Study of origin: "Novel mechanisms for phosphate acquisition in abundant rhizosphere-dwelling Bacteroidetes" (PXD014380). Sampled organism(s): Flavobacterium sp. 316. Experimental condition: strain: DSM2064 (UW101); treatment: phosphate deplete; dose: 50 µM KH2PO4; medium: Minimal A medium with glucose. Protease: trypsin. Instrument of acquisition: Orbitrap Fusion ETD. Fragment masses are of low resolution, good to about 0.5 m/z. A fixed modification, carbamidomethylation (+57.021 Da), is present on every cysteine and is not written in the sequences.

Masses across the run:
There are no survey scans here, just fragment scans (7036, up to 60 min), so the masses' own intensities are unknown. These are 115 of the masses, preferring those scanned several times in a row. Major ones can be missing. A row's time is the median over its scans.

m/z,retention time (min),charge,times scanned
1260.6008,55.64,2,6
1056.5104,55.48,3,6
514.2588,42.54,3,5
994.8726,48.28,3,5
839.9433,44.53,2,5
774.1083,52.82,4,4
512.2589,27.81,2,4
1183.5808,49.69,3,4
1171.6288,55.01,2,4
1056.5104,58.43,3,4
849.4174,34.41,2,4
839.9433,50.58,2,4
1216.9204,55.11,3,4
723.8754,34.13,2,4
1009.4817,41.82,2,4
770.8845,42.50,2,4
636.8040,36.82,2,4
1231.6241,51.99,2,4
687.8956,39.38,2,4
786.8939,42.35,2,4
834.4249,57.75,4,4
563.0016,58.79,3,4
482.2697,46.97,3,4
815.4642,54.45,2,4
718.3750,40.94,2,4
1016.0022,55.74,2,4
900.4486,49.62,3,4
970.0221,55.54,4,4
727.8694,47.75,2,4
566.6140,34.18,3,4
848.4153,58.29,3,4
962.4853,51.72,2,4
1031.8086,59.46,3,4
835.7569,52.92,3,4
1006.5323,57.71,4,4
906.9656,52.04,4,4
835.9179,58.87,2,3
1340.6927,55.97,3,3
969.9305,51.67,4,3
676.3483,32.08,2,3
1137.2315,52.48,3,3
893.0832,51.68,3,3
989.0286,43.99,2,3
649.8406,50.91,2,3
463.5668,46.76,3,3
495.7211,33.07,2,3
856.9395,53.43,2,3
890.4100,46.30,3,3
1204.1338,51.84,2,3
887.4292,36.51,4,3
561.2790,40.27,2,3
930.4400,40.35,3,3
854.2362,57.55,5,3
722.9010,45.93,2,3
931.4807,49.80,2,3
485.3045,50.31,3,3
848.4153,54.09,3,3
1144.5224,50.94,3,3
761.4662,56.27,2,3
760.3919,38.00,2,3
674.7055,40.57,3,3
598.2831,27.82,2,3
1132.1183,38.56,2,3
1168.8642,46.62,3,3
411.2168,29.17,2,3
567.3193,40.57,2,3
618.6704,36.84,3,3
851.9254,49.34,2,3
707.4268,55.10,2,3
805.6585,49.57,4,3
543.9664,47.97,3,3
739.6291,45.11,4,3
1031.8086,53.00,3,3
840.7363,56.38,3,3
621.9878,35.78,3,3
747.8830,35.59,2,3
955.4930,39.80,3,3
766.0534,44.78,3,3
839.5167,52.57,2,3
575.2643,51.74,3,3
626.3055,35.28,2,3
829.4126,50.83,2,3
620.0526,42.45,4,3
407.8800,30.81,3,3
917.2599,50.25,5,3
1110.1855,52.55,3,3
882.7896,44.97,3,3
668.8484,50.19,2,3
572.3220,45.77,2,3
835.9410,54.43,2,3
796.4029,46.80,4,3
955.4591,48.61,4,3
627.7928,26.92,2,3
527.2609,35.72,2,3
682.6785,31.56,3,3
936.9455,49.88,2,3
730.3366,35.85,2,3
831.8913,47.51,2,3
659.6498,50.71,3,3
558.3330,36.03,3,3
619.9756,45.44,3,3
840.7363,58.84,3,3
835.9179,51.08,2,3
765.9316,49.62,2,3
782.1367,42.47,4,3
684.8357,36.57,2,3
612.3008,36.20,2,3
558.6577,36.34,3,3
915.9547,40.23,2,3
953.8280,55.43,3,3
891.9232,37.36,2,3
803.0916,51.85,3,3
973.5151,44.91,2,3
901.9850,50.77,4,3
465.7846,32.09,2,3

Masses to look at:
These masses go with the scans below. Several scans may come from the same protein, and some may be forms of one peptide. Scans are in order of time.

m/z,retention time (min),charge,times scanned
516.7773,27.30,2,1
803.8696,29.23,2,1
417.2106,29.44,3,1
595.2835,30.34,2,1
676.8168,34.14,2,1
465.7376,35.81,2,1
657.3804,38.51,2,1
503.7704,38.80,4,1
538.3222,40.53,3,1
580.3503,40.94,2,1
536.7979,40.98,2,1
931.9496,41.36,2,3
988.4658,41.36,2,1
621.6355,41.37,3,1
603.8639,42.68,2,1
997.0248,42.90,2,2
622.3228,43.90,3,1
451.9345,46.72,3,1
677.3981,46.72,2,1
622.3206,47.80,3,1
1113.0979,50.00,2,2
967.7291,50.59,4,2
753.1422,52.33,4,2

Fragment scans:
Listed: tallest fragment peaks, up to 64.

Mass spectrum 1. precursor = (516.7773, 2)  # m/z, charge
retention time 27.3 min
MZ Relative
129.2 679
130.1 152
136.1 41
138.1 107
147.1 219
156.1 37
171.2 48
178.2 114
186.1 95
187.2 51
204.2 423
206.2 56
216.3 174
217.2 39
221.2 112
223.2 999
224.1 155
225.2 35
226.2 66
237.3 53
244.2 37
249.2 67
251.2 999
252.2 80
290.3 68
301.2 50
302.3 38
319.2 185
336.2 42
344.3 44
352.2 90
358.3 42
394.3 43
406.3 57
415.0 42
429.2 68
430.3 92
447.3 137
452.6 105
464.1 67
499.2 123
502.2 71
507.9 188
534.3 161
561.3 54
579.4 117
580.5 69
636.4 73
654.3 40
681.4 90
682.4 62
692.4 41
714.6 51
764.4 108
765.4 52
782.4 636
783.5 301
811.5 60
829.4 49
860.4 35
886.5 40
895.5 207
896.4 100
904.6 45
Fragment matches:
129.2,y1-H2O
147.1,y1
186.1,y2-H2O
204.2,y2
223.2,a2
251.2,b2
301.2,y3-H2O
319.2,y3
352.2,b3
430.3,y4-NH3
447.3,y4
499.2,b4
507.9,parent-H2O(2+)
534.3,y5
681.4,y6
764.4,y7-H2O
782.4,y7
783.5,y7 iso1
811.5,b7-H2O
829.4,b7
886.5,b8
895.5,y8
896.4,y8 iso1
First choice: HLTFSKDGK (99%)

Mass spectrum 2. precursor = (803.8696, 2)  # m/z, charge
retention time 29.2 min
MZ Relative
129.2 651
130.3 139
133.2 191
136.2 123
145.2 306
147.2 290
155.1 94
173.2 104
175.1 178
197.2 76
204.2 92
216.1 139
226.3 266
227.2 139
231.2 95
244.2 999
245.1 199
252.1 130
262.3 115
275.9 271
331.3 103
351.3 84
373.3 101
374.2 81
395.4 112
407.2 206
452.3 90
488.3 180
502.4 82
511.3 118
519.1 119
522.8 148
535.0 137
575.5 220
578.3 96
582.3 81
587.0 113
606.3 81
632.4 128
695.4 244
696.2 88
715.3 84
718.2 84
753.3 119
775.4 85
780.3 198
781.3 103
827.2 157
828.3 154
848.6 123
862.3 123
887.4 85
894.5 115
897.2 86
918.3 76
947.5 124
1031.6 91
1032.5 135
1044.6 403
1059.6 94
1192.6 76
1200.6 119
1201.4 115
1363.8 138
Fragment matches:
129.2,y1-H2O
136.2,immonium Y
145.2,a2
147.2,y1
155.1,b2-H2O
173.2,b2
244.2,y2
407.2,y3
695.4,b6-H2O
696.2,b6-H2O iso1
753.3,y12(2+)
780.3,y6
781.3,y6 iso1
827.2,b7
894.5,y7
1031.6,y8
1200.6,b10
First choice: TACDKHNPEFYPK (99%)

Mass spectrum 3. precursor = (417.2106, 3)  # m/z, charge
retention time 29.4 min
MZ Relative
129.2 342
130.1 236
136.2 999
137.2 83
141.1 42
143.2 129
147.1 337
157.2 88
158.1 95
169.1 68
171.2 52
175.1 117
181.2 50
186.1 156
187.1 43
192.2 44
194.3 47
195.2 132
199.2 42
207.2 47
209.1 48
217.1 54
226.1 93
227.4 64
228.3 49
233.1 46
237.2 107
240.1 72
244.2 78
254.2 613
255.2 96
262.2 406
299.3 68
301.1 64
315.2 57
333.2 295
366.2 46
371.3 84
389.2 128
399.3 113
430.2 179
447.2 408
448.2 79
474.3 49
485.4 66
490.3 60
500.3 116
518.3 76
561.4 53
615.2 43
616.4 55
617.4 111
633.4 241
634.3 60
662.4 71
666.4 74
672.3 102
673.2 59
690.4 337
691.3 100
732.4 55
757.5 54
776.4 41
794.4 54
Fragment matches:
129.2,a1 or y1-H2O
136.2,immonium Y
147.1,y1
209.1,b3(2+)
226.1,a2
237.2,b2-NH3
244.2,y2-H2O
254.2,b2
262.2,y2
315.2,y3-H2O
333.2,y3
389.2,a3
399.3,b3-H2O
430.2,y4-NH3
447.2,y4
448.2,y4 iso1
500.3,b4-H2O
518.3,b4
617.4,y6
633.4,b5
634.3,b5 iso1
672.3,b6-H2O
673.2,b6-H2O iso1
690.4,b6
691.3,b6 iso1
732.4,y7
First choice: RPYTDGLNADK (99%)

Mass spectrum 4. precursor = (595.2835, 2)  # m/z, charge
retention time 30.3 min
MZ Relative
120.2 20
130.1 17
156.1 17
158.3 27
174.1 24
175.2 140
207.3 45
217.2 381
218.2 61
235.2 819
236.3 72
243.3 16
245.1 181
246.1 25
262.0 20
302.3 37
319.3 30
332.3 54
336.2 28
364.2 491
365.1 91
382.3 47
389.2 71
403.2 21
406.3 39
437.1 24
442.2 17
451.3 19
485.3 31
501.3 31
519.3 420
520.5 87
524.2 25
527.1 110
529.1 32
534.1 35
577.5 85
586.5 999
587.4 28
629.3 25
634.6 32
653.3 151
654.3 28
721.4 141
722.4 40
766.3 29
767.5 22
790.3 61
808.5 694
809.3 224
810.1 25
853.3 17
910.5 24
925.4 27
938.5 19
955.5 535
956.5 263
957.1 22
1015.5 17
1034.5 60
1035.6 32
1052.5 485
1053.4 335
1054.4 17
Fragment matches:
120.2,immonium F
175.2,y1
207.3,a2
217.2,b2-H2O
235.2,b2
245.1,y2-NH3
262.0,y2
319.3,y3
364.2,b3-H2O
365.1,b3-H2O iso1
382.3,b3
389.2,y4-NH3
406.3,y4
451.3,b4-H2O
501.3,y5-H2O
519.3,y5
520.5,y5 iso1
527.1,y10(2+)
586.5,parent-H2O(2+)
653.3,b6-H2O
654.3,b6-H2O iso1
721.4,y7
722.4,y7 iso1
766.3,b7-H2O
808.5,y8
809.3,y8 iso1
910.5,b9-H2O
955.5,y9
956.5,y9 iso1
1015.5,b10
1034.5,y10-H2O
1052.5,y10
1053.4,y10 iso1
First choice: HPFSSDISGSR (99%)

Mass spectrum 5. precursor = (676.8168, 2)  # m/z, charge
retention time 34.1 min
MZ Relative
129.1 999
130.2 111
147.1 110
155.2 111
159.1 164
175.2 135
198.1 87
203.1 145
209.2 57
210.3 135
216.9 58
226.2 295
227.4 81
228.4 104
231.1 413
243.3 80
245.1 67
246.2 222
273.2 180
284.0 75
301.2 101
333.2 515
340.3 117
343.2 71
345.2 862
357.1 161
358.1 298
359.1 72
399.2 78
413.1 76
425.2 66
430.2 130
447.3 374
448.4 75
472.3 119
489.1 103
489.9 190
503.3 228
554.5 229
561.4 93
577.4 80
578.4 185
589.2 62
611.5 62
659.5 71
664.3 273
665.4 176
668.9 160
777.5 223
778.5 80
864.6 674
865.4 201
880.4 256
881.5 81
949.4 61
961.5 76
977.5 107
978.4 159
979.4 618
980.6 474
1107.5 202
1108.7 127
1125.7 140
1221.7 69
Fragment matches: no ion series assigned
First choice: unidentified

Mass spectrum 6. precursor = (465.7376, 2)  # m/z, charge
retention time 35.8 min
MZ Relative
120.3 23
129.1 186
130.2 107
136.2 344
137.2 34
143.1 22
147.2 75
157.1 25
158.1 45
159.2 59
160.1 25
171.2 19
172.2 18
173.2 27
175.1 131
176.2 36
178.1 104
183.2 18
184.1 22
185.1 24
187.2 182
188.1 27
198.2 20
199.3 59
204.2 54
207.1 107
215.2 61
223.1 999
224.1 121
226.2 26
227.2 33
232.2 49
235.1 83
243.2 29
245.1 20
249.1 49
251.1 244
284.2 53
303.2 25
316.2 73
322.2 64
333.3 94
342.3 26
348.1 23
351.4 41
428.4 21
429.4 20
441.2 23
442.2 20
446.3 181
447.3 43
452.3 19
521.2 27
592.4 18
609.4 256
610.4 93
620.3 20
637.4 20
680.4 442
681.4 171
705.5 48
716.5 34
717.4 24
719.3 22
Fragment matches:
136.2,immonium Y
157.1,y1-H2O
158.1,y1-NH3
175.1,y1
223.1,a2
232.2,y2
251.1,b2
316.2,y3-NH3
322.2,b3
333.3,y3
446.3,y4
447.3,y4 iso1
609.4,y5
610.4,y5 iso1
680.4,y6
First choice: SYAYLTGR (99%)

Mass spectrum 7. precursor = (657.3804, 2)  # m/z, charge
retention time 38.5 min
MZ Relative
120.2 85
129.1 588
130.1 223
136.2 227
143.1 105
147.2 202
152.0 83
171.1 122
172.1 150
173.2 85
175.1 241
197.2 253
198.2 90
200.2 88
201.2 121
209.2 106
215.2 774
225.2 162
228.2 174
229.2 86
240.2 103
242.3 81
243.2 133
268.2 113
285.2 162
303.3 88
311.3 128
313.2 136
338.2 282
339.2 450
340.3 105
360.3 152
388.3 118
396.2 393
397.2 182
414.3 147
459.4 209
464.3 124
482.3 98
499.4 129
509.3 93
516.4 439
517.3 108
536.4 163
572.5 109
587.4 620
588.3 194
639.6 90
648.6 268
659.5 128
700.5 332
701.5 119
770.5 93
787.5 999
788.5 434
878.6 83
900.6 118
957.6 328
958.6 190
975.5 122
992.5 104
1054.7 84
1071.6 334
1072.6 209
Fragment matches:
129.1,y1-H2O
147.2,y1
215.2,a2
225.2,b2-H2O
243.2,b2
285.2,y2-H2O
303.3,y2
339.2,b3-H2O
360.3,y3
396.2,b4-H2O
414.3,b4
459.4,y4
499.4,a5 or y5-NH3
509.3,b5-H2O
516.4,y5
517.3,y5 iso1
536.4,y11(2+)
587.4,y6
588.3,y6 iso1
648.6,parent-H2O(2+)
700.5,y7
701.5,y7 iso1
770.5,y8-NH3 or a8
787.5,y8
788.5,y8 iso1
900.6,y9
957.6,y10
958.6,y10 iso1
1054.7,y11-NH3
1071.6,y11
1072.6,y11 iso1
First choice: ELNGLSLAGVGRK (99%)

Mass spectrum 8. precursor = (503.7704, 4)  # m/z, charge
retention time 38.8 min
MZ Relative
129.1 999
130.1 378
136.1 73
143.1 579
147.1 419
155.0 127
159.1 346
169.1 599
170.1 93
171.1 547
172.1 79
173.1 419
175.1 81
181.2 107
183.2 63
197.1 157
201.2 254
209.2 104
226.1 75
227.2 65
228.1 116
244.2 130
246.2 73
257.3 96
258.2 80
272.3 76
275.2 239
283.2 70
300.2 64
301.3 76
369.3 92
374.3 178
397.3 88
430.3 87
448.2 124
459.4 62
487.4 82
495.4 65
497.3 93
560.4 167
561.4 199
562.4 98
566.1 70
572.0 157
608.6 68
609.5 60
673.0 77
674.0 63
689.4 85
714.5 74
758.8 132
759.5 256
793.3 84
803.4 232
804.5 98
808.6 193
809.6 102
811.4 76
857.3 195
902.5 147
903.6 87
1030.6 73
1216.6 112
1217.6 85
Fragment matches:
129.1,y1-H2O
143.1,a2
147.1,y1
159.1,immonium W
171.1,b2
257.3,y2-H2O
272.3,a3
275.2,y2
300.2,b3
374.3,y3
397.3,b4
487.4,y11(3+)
560.4,y4
572.0,y14(3+)
673.0,y10(2+)
689.4,y5
758.8,y12(2+)
803.4,y6
804.5,y6 iso1
808.6,y13(2+)
857.3,y14(2+)
902.5,y7
903.6,y7 iso1
1030.6,y8
1216.6,y9
1217.6,y9 iso1
First choice: VAEPVGDKWQVNEWVKK (99%)

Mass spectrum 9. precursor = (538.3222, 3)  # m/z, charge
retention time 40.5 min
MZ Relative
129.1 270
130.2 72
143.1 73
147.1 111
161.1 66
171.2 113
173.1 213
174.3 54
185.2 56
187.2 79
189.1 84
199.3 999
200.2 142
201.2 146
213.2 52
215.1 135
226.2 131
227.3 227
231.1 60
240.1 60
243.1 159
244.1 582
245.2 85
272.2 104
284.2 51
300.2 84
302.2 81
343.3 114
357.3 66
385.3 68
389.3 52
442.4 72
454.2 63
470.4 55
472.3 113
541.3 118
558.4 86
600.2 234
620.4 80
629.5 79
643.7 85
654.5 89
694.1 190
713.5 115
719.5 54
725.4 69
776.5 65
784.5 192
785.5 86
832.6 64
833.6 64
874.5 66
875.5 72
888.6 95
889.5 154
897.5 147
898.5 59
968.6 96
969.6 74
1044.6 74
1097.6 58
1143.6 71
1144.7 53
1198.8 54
Fragment matches:
129.1,y1-H2O
147.1,y1
199.3,a2
226.2,y2-H2O
227.3,b2
244.1,y2
300.2,a3 or y8(3+)
343.3,y3
357.3,y6(2+)
454.2,y4-H2O
472.3,y4
600.2,y11(2+) or y5
643.7,y12(2+)
694.1,y13(2+)
713.5,y6
784.5,y7
785.5,y7 iso1
897.5,y8
898.5,y8 iso1
968.6,y9
969.6,y9 iso1
1097.6,y10
1198.8,y11
First choice: IITSTEALALKEVPK (99%)

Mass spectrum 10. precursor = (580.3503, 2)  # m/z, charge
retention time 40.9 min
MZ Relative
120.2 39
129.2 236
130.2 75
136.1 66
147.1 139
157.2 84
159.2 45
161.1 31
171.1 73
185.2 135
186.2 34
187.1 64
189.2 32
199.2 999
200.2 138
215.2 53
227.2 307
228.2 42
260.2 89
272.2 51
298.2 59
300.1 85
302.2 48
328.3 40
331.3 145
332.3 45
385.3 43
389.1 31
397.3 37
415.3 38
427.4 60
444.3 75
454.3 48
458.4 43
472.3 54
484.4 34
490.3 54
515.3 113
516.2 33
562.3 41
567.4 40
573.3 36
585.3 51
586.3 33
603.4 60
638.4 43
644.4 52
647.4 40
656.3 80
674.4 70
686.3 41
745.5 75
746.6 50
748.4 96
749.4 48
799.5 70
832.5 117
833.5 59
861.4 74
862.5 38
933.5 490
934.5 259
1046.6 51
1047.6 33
Relative to scan 9, the neutral mass is about 453.26 Da lighter. Shared peaks include scan 9's b2 and y1. Shifted by that mass: scan 9's y6 to 260.2 (y2 here), y7 to 331.3 (y3 here), y8 to 444.3 (y4 here), y9 to 515.3 (y5 here), y10 to 644.4 (y6 here).
Fragment matches:
129.2,y1-H2O
147.1,y1
199.2,a2
227.2,b2
260.2,y2
300.1,a3
328.3,b3
331.3,y3
397.3,b4-H2O
415.3,b4
427.4,y4-NH3
444.3,y4
515.3,y5
644.4,y6
745.5,y7
832.5,y8
833.5,y8 iso1
933.5,y9
934.5,y9 iso1
1046.6,y10
1047.6,y10 iso1
First choice: IITSTEALALK (99%)

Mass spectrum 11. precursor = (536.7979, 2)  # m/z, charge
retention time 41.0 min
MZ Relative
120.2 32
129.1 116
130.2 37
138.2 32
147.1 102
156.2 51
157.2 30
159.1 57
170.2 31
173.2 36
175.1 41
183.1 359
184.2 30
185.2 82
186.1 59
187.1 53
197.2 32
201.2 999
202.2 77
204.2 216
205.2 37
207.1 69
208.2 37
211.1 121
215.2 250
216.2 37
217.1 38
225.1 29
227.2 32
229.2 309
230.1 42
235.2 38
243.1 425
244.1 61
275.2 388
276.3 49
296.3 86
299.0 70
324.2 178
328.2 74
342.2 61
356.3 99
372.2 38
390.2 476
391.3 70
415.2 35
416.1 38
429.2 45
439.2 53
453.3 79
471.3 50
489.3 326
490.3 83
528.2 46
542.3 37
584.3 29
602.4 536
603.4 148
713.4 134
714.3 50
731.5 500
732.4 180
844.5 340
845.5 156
Fragment matches:
129.1,y1-H2O
147.1,y1
201.2,a2
204.2,y2
211.1,b2-H2O
229.2,b2
275.2,y3
324.2,b3-H2O
342.2,b3
372.2,y4-H2O
390.2,y4
391.3,y4 iso1
453.3,b4-H2O
489.3,y5
490.3,y5 iso1
602.4,y6
603.4,y6 iso1
713.4,y7-H2O
731.5,y7
732.4,y7 iso1
844.5,y8
845.5,y8 iso1
First choice: EVIELVDAGK (99%)

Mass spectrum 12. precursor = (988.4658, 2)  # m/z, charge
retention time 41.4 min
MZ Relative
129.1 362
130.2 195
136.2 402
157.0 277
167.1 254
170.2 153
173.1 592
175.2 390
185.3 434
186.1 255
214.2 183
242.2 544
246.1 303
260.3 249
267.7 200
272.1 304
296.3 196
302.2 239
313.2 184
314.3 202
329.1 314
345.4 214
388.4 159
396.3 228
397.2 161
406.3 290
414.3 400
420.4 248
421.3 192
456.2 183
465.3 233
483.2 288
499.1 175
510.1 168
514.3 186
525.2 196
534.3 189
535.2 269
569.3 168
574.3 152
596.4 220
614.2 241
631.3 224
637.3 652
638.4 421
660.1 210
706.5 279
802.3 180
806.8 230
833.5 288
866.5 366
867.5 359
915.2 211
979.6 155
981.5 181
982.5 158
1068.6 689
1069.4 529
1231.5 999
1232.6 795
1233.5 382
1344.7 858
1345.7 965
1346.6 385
Fragment matches:
136.2,immonium Y
157.0,y1-H2O
173.1,b2
175.2,y1
246.1,y2
313.2,b4-H2O
345.4,y3
414.3,b5-H2O
614.2,b7-H2O
637.3,y5
866.5,y7
979.6,parent-H2O(2+)
981.5,y8
1068.6,y9
1069.4,y9 iso1
1231.5,y10
1232.6,y10 iso1
1344.7,y11
First choice: ATGTTSILYSDNDEYVAR (99%)

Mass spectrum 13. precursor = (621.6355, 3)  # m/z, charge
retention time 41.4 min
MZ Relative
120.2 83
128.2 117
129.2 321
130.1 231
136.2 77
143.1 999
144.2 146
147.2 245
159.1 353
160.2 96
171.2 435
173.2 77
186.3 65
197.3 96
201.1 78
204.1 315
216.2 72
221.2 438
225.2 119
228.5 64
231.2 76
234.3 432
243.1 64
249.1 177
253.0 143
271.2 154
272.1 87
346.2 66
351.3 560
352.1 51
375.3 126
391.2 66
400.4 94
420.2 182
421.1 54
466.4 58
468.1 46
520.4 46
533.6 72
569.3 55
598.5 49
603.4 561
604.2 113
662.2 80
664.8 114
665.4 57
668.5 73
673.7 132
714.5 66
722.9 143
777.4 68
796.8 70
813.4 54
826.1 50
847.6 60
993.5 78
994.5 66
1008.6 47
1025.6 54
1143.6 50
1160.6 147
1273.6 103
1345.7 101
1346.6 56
Fragment matches:
120.2,immonium F
129.2,y1-H2O
143.1,a2
147.2,y1
159.1,immonium W
171.2,b2
216.2,y2-H2O
234.3,y2
420.2,y3
421.1,y3 iso1
662.2,y5
664.8,y11-H2O(2+) or y11-NH3(2+)
673.7,y11(2+)
777.4,y6
993.5,y8
1345.7,y11
1346.6,y11 iso1
First choice: AVTFVTNHDTDEIWSK (99%)

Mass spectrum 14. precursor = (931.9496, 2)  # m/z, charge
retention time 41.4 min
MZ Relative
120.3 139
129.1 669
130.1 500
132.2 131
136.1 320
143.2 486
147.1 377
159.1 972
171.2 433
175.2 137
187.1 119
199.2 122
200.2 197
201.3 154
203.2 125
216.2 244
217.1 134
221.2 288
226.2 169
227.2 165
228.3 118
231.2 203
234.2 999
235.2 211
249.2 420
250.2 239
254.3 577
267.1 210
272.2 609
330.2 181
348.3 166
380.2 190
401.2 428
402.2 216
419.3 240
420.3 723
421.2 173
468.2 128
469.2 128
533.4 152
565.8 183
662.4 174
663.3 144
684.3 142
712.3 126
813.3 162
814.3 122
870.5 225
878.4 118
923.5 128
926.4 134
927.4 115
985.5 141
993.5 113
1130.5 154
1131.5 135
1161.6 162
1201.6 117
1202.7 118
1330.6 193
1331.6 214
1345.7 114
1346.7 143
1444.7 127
Same neutral mass as scan 13, in a different charge state and at about the same time. Shared peaks include that scan's b2, y1, y2, y3, y5, y8 and y11.
Fragment matches:
120.3,immonium F
129.1,y1-H2O
143.2,a2
147.1,y1
159.1,immonium W
171.2,b2
216.2,y2-H2O
234.2,y2
254.3,b3-H2O
272.2,b3
401.2,b4-H2O
419.3,b4
420.3,y3
421.2,y3 iso1
533.4,y4
565.8,y9(2+)
662.4,y5
870.5,b8
878.4,y7
985.5,b9
993.5,y8
1130.5,y9
1131.5,y9 iso1
1201.6,b11
1330.6,b12
1345.7,y11
1444.7,y12
First choice: AVTFVTNHDTDEIWSK (99%)

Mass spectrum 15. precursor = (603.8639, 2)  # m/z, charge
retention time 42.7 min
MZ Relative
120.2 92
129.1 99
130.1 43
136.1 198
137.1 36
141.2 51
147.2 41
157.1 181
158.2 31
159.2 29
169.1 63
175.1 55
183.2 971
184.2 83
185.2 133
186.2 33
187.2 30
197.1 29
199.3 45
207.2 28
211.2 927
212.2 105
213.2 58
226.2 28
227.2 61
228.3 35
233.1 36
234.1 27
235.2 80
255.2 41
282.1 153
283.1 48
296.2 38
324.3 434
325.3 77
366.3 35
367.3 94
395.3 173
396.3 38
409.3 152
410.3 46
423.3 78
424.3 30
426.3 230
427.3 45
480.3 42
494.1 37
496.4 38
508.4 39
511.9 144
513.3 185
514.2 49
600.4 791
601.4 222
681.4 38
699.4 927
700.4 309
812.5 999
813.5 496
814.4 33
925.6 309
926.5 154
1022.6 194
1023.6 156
Fragment matches:
157.1,y1-H2O or a2
175.1,y1
185.2,b2
255.2,y2-NH3
282.1,b3
367.3,a4
395.3,b4
396.3,b4 iso1
409.3,y4-NH3
410.3,y4-NH3 iso1
426.3,y4
427.3,y4 iso1
480.3,a5
496.4,y5-NH3
508.4,b5
511.9,y10(2+)
513.3,y5
514.2,y5 iso1
600.4,y6
601.4,y6 iso1
681.4,y7-H2O
699.4,y7
700.4,y7 iso1
812.5,y8
813.5,y8 iso1
925.6,y9
926.5,y9 iso1
1022.6,y10
1023.6,y10 iso1
First choice: LAPLIVSSPGPR (99%)

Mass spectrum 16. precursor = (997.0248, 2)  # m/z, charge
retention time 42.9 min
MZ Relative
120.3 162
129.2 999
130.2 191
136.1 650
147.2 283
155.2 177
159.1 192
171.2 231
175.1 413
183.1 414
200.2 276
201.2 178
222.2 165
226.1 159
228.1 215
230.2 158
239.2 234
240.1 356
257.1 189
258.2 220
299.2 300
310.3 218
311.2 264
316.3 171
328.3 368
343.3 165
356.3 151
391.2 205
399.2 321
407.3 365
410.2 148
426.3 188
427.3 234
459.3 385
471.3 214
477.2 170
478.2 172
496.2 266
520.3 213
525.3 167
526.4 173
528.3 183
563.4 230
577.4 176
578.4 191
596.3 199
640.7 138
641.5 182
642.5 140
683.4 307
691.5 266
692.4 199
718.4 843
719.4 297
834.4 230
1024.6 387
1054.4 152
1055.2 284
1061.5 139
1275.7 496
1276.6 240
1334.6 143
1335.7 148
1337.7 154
Fragment matches: no ion series assigned
First choice: no confident match

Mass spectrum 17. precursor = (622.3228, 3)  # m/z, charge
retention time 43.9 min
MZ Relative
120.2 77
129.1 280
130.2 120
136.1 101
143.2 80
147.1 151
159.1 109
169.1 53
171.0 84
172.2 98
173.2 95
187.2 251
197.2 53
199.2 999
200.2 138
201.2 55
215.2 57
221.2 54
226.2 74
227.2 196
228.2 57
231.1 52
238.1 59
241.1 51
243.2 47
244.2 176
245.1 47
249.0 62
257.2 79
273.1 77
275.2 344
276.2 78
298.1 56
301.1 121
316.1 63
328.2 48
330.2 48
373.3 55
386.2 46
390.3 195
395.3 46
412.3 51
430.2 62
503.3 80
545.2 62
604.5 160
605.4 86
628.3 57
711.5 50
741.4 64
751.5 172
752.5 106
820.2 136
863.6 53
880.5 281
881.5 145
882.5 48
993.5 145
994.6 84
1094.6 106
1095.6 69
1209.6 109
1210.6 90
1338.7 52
Fragment matches:
120.2,immonium F
129.1,y1-H2O
147.1,y1
199.2,a2
227.2,b2
257.2,y2-H2O
275.2,y2
373.3,y3-NH3
386.2,b8(2+)
390.3,y3
503.3,y4
604.5,y5
628.3,a7
751.5,y6
752.5,y6 iso1
820.2,y15(2+)
880.5,y7
881.5,y7 iso1
993.5,y8
994.6,y8 iso1
1094.6,y9
1095.6,y9 iso1
1209.6,y10
1210.6,y10 iso1
1338.7,y11
First choice: LIGGGEEDTIEFTIDKK (99%)

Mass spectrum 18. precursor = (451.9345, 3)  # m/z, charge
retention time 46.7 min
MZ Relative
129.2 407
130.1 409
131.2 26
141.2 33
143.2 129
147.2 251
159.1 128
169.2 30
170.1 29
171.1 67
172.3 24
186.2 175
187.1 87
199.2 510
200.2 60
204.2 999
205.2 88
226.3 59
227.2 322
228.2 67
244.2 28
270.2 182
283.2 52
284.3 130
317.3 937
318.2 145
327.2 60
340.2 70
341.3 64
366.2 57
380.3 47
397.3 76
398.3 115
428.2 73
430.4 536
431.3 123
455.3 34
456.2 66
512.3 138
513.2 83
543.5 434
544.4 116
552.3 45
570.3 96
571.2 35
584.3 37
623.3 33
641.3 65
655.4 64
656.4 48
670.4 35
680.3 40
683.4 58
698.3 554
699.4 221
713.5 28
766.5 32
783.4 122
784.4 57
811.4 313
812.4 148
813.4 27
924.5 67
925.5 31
Fragment matches:
129.2,y1-H2O
130.1,y1-NH3
147.2,y1
159.1,immonium W
186.2,y2-H2O
204.2,y2
226.3,b2
283.2,b3
317.3,y3
380.3,b4-H2O
398.3,b4
430.4,y4
431.3,y4 iso1
543.5,y5
544.4,y5 iso1
584.3,b5
623.3,b6-H2O
641.3,b6
698.3,b7
699.4,b7 iso1
713.5,y7
811.4,b8
812.4,b8 iso1
924.5,b9
925.5,b9 iso1
First choice: KPGDWGGIIILGK (99%)

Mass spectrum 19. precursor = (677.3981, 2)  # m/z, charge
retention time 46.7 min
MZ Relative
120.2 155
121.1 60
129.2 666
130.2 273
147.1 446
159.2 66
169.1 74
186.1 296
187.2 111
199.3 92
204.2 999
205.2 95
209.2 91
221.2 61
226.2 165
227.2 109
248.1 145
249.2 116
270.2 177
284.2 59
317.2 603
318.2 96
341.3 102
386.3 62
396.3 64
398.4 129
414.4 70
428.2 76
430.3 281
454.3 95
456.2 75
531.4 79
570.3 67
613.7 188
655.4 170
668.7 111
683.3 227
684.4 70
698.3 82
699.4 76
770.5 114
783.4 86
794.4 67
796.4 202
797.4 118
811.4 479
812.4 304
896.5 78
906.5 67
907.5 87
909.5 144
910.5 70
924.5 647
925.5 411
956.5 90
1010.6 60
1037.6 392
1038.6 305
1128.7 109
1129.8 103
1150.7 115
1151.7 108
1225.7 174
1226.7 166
The same neutral mass as scan 18, at another charge and at about the same time. Recurring here: that scan's b2, b7, b8, b9, y1, y2, y3 and y4.
Fragment matches:
129.2,y1-H2O
147.1,y1
159.2,immonium W
186.1,y2-H2O
204.2,y2
209.2,b2-NH3
226.2,b2
317.2,y3
430.3,y4
668.7,parent-H2O(2+)
698.3,b7
770.5,y8
783.4,a8
794.4,b8-NH3
811.4,b8
812.4,b8 iso1
896.5,a9
906.5,b9-H2O
907.5,b9-NH3
924.5,b9
925.5,b9 iso1
956.5,y9
1037.6,b10
1038.6,b10 iso1
1128.7,y11
1150.7,b11
1225.7,y12
1226.7,y12 iso1
First choice: KPGDWGGIIILGK (99%)

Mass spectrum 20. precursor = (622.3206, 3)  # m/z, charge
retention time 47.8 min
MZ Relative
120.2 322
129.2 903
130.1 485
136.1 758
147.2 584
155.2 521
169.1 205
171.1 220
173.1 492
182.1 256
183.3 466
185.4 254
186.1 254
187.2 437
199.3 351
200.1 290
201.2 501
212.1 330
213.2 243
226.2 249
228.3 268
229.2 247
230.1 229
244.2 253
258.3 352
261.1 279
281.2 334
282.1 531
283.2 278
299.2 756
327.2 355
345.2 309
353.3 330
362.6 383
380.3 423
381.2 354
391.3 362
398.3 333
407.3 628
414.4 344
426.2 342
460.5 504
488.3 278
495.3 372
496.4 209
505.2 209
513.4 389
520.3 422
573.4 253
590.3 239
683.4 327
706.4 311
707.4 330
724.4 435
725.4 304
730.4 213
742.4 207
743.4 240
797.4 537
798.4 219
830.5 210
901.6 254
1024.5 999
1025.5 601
Fragment matches: no ion series assigned
First choice: no peptide assigned

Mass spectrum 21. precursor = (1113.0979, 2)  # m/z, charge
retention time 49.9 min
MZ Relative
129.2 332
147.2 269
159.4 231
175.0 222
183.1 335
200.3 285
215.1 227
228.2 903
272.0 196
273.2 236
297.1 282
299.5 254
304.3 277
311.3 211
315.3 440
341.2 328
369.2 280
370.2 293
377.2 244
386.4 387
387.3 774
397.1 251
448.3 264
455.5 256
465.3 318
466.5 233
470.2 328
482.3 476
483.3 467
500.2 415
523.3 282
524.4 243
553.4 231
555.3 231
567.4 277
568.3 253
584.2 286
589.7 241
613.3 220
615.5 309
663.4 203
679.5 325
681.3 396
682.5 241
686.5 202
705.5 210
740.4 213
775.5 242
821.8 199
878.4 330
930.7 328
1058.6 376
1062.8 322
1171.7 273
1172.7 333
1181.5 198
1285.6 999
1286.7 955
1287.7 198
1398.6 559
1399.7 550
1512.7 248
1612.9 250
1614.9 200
Fragment matches: no ion series assigned
First choice: no confident match

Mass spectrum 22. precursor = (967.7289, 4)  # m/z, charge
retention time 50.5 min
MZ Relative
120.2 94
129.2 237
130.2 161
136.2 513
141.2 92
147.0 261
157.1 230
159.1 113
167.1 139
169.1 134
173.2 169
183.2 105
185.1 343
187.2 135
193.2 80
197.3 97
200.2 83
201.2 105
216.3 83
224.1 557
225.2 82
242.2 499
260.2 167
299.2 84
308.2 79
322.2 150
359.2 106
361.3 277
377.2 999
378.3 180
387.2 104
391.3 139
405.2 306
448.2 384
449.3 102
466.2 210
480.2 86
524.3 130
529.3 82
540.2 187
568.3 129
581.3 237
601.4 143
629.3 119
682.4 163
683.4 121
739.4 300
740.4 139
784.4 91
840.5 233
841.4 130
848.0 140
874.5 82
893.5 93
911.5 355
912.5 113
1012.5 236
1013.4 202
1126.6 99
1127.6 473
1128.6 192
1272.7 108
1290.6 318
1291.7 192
Fragment matches: no ion series assigned
First choice: no confident match

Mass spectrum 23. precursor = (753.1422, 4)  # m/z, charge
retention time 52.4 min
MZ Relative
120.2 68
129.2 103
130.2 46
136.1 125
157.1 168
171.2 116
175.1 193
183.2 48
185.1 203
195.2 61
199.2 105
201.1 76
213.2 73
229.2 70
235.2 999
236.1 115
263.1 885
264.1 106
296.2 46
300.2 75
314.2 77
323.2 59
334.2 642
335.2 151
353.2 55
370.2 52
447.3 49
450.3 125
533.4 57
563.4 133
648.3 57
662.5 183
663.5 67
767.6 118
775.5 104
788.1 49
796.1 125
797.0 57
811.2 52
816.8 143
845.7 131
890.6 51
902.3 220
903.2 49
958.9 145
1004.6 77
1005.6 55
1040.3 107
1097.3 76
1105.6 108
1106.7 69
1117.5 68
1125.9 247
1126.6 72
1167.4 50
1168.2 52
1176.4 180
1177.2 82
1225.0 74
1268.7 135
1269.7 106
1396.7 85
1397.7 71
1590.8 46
Fragment matches:
120.2,immonium F
136.1,immonium Y
157.1,y1-H2O
175.1,y1
235.2,a2
263.1,b2
334.2,b3
447.3,b4
450.3,y3
563.4,y4
662.5,y5
663.5,y5 iso1
767.6,y12(2+)
775.5,y6
796.1,y13(2+)
816.8,y21(3+)
845.7,y14(2+)
890.6,y7
902.3,y15(2+)
958.9,y16(2+)
1004.6,y8
1005.6,y8 iso1
1040.3,y17(2+)
1097.3,y18(2+)
1105.6,y9
1106.7,y9 iso1
1125.9,y19(2+)
1176.4,y20(2+)
1225.0,y21(2+)
1268.7,y10
1269.7,y10 iso1
1396.7,y11
1397.7,y11 iso1
1590.8,y13
First choice: DFAIDPTGNYLLVGHQYTNDIVIFKR (99%)

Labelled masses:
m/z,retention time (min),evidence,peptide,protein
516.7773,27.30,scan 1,HLTFSKDGK,6-phosphogluconolactonase (A0AAC9GHQ8)
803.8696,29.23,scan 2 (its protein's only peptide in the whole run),TACDKHNPEFYPK,coproporphyrinogen oxidase (A0A444VWN2) (rests on one peptide)
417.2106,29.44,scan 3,RPYTDGLNADK,Dihydrolipoyl dehydrogenase (A0ABY0LPA3)
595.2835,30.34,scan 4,HPFSSDISGSR,Uncharacterized protein (A0AAC9D2W6)
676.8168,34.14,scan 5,not assigned,-
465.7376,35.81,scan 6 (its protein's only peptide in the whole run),SYAYLTGR,Uncharacterized protein (A0AAI8CIJ8) (rests on one peptide)
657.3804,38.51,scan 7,ELNGLSLAGVGRK,Uncharacterized protein (A0AAC9D2W6)
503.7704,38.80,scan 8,VAEPVGDKWQVNEWVKK,dapD
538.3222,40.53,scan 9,IITSTEALALKEVPK,Dihydrolipoyl dehydrogenase (A0ABY0LPA3)
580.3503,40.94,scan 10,IITSTEALALK,Dihydrolipoyl dehydrogenase (A0ABY0LPA3)
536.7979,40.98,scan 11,EVIELVDAGK,dapD
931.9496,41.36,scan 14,AVTFVTNHDTDEIWSK,Putative alpha amylase (A0A444W0V6)
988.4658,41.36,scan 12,ATGTTSILYSDNDEYVAR,Putative alpha amylase (A0A444W0V6)
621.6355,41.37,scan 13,AVTFVTNHDTDEIWSK,Putative alpha amylase (A0A444W0V6)
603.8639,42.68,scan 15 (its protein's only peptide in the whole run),LAPLIVSSPGPR,ddc (rests on one peptide)
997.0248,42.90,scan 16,not assigned,-
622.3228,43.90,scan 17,LIGGGEEDTIEFTIDKK,Azurin-2 (A0AAC9CWR8)
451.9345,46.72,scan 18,KPGDWGGIIILGK,Uncharacterized protein (A0AAC9D2W6)
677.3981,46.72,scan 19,KPGDWGGIIILGK,Uncharacterized protein (A0AAC9D2W6)
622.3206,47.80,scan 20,not assigned,-
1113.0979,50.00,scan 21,not assigned,-
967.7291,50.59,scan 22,not assigned,-
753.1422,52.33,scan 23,DFAIDPTGNYLLVGHQYTNDIVIFKR,6-phosphogluconolactonase (A0AAC9GHQ8)

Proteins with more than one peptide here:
- Scans 1 and 23: 2 peptides of 6-phosphogluconolactonase (pgl_1, A0AAC9GHQ8, Flavobacterium anhuiense). These scans cover residues 216-224 and 315-340 of its 367 residues.
- Scans 3, 9 and 10: 3 peptides of Dihydrolipoyl dehydrogenase (SAMN02927916_1780, A0ABY0LPA3, Flavobacterium anhuiense). These scans cover residues 161-175 and 274-284 of its 467 residues.
- Scans 4, 7, 18 and 19: 3 peptides of Uncharacterized protein (BB050_02678, A0AAC9D2W6, Flavobacterium anhuiense). These scans cover residues 132-144, 196-208 and 264-274 of its 426 residues.
- Scans 8 and 11: 2 peptides of 2,3,4,5-tetrahydropyridine-2,6-dicarboxylate N-succinyltransferase (dapD, A0AAC9D0A7, Flavobacterium anhuiense). These scans cover residues 29-38 and 41-57 of its 271 residues.
- Scans 12, 13 and 14: 2 peptides of Putative alpha amylase (NU08_1190, A0A444W0V6, Flavobacterium anhuiense). These scans cover residues 313-328 and 369-386 of its 455 residues.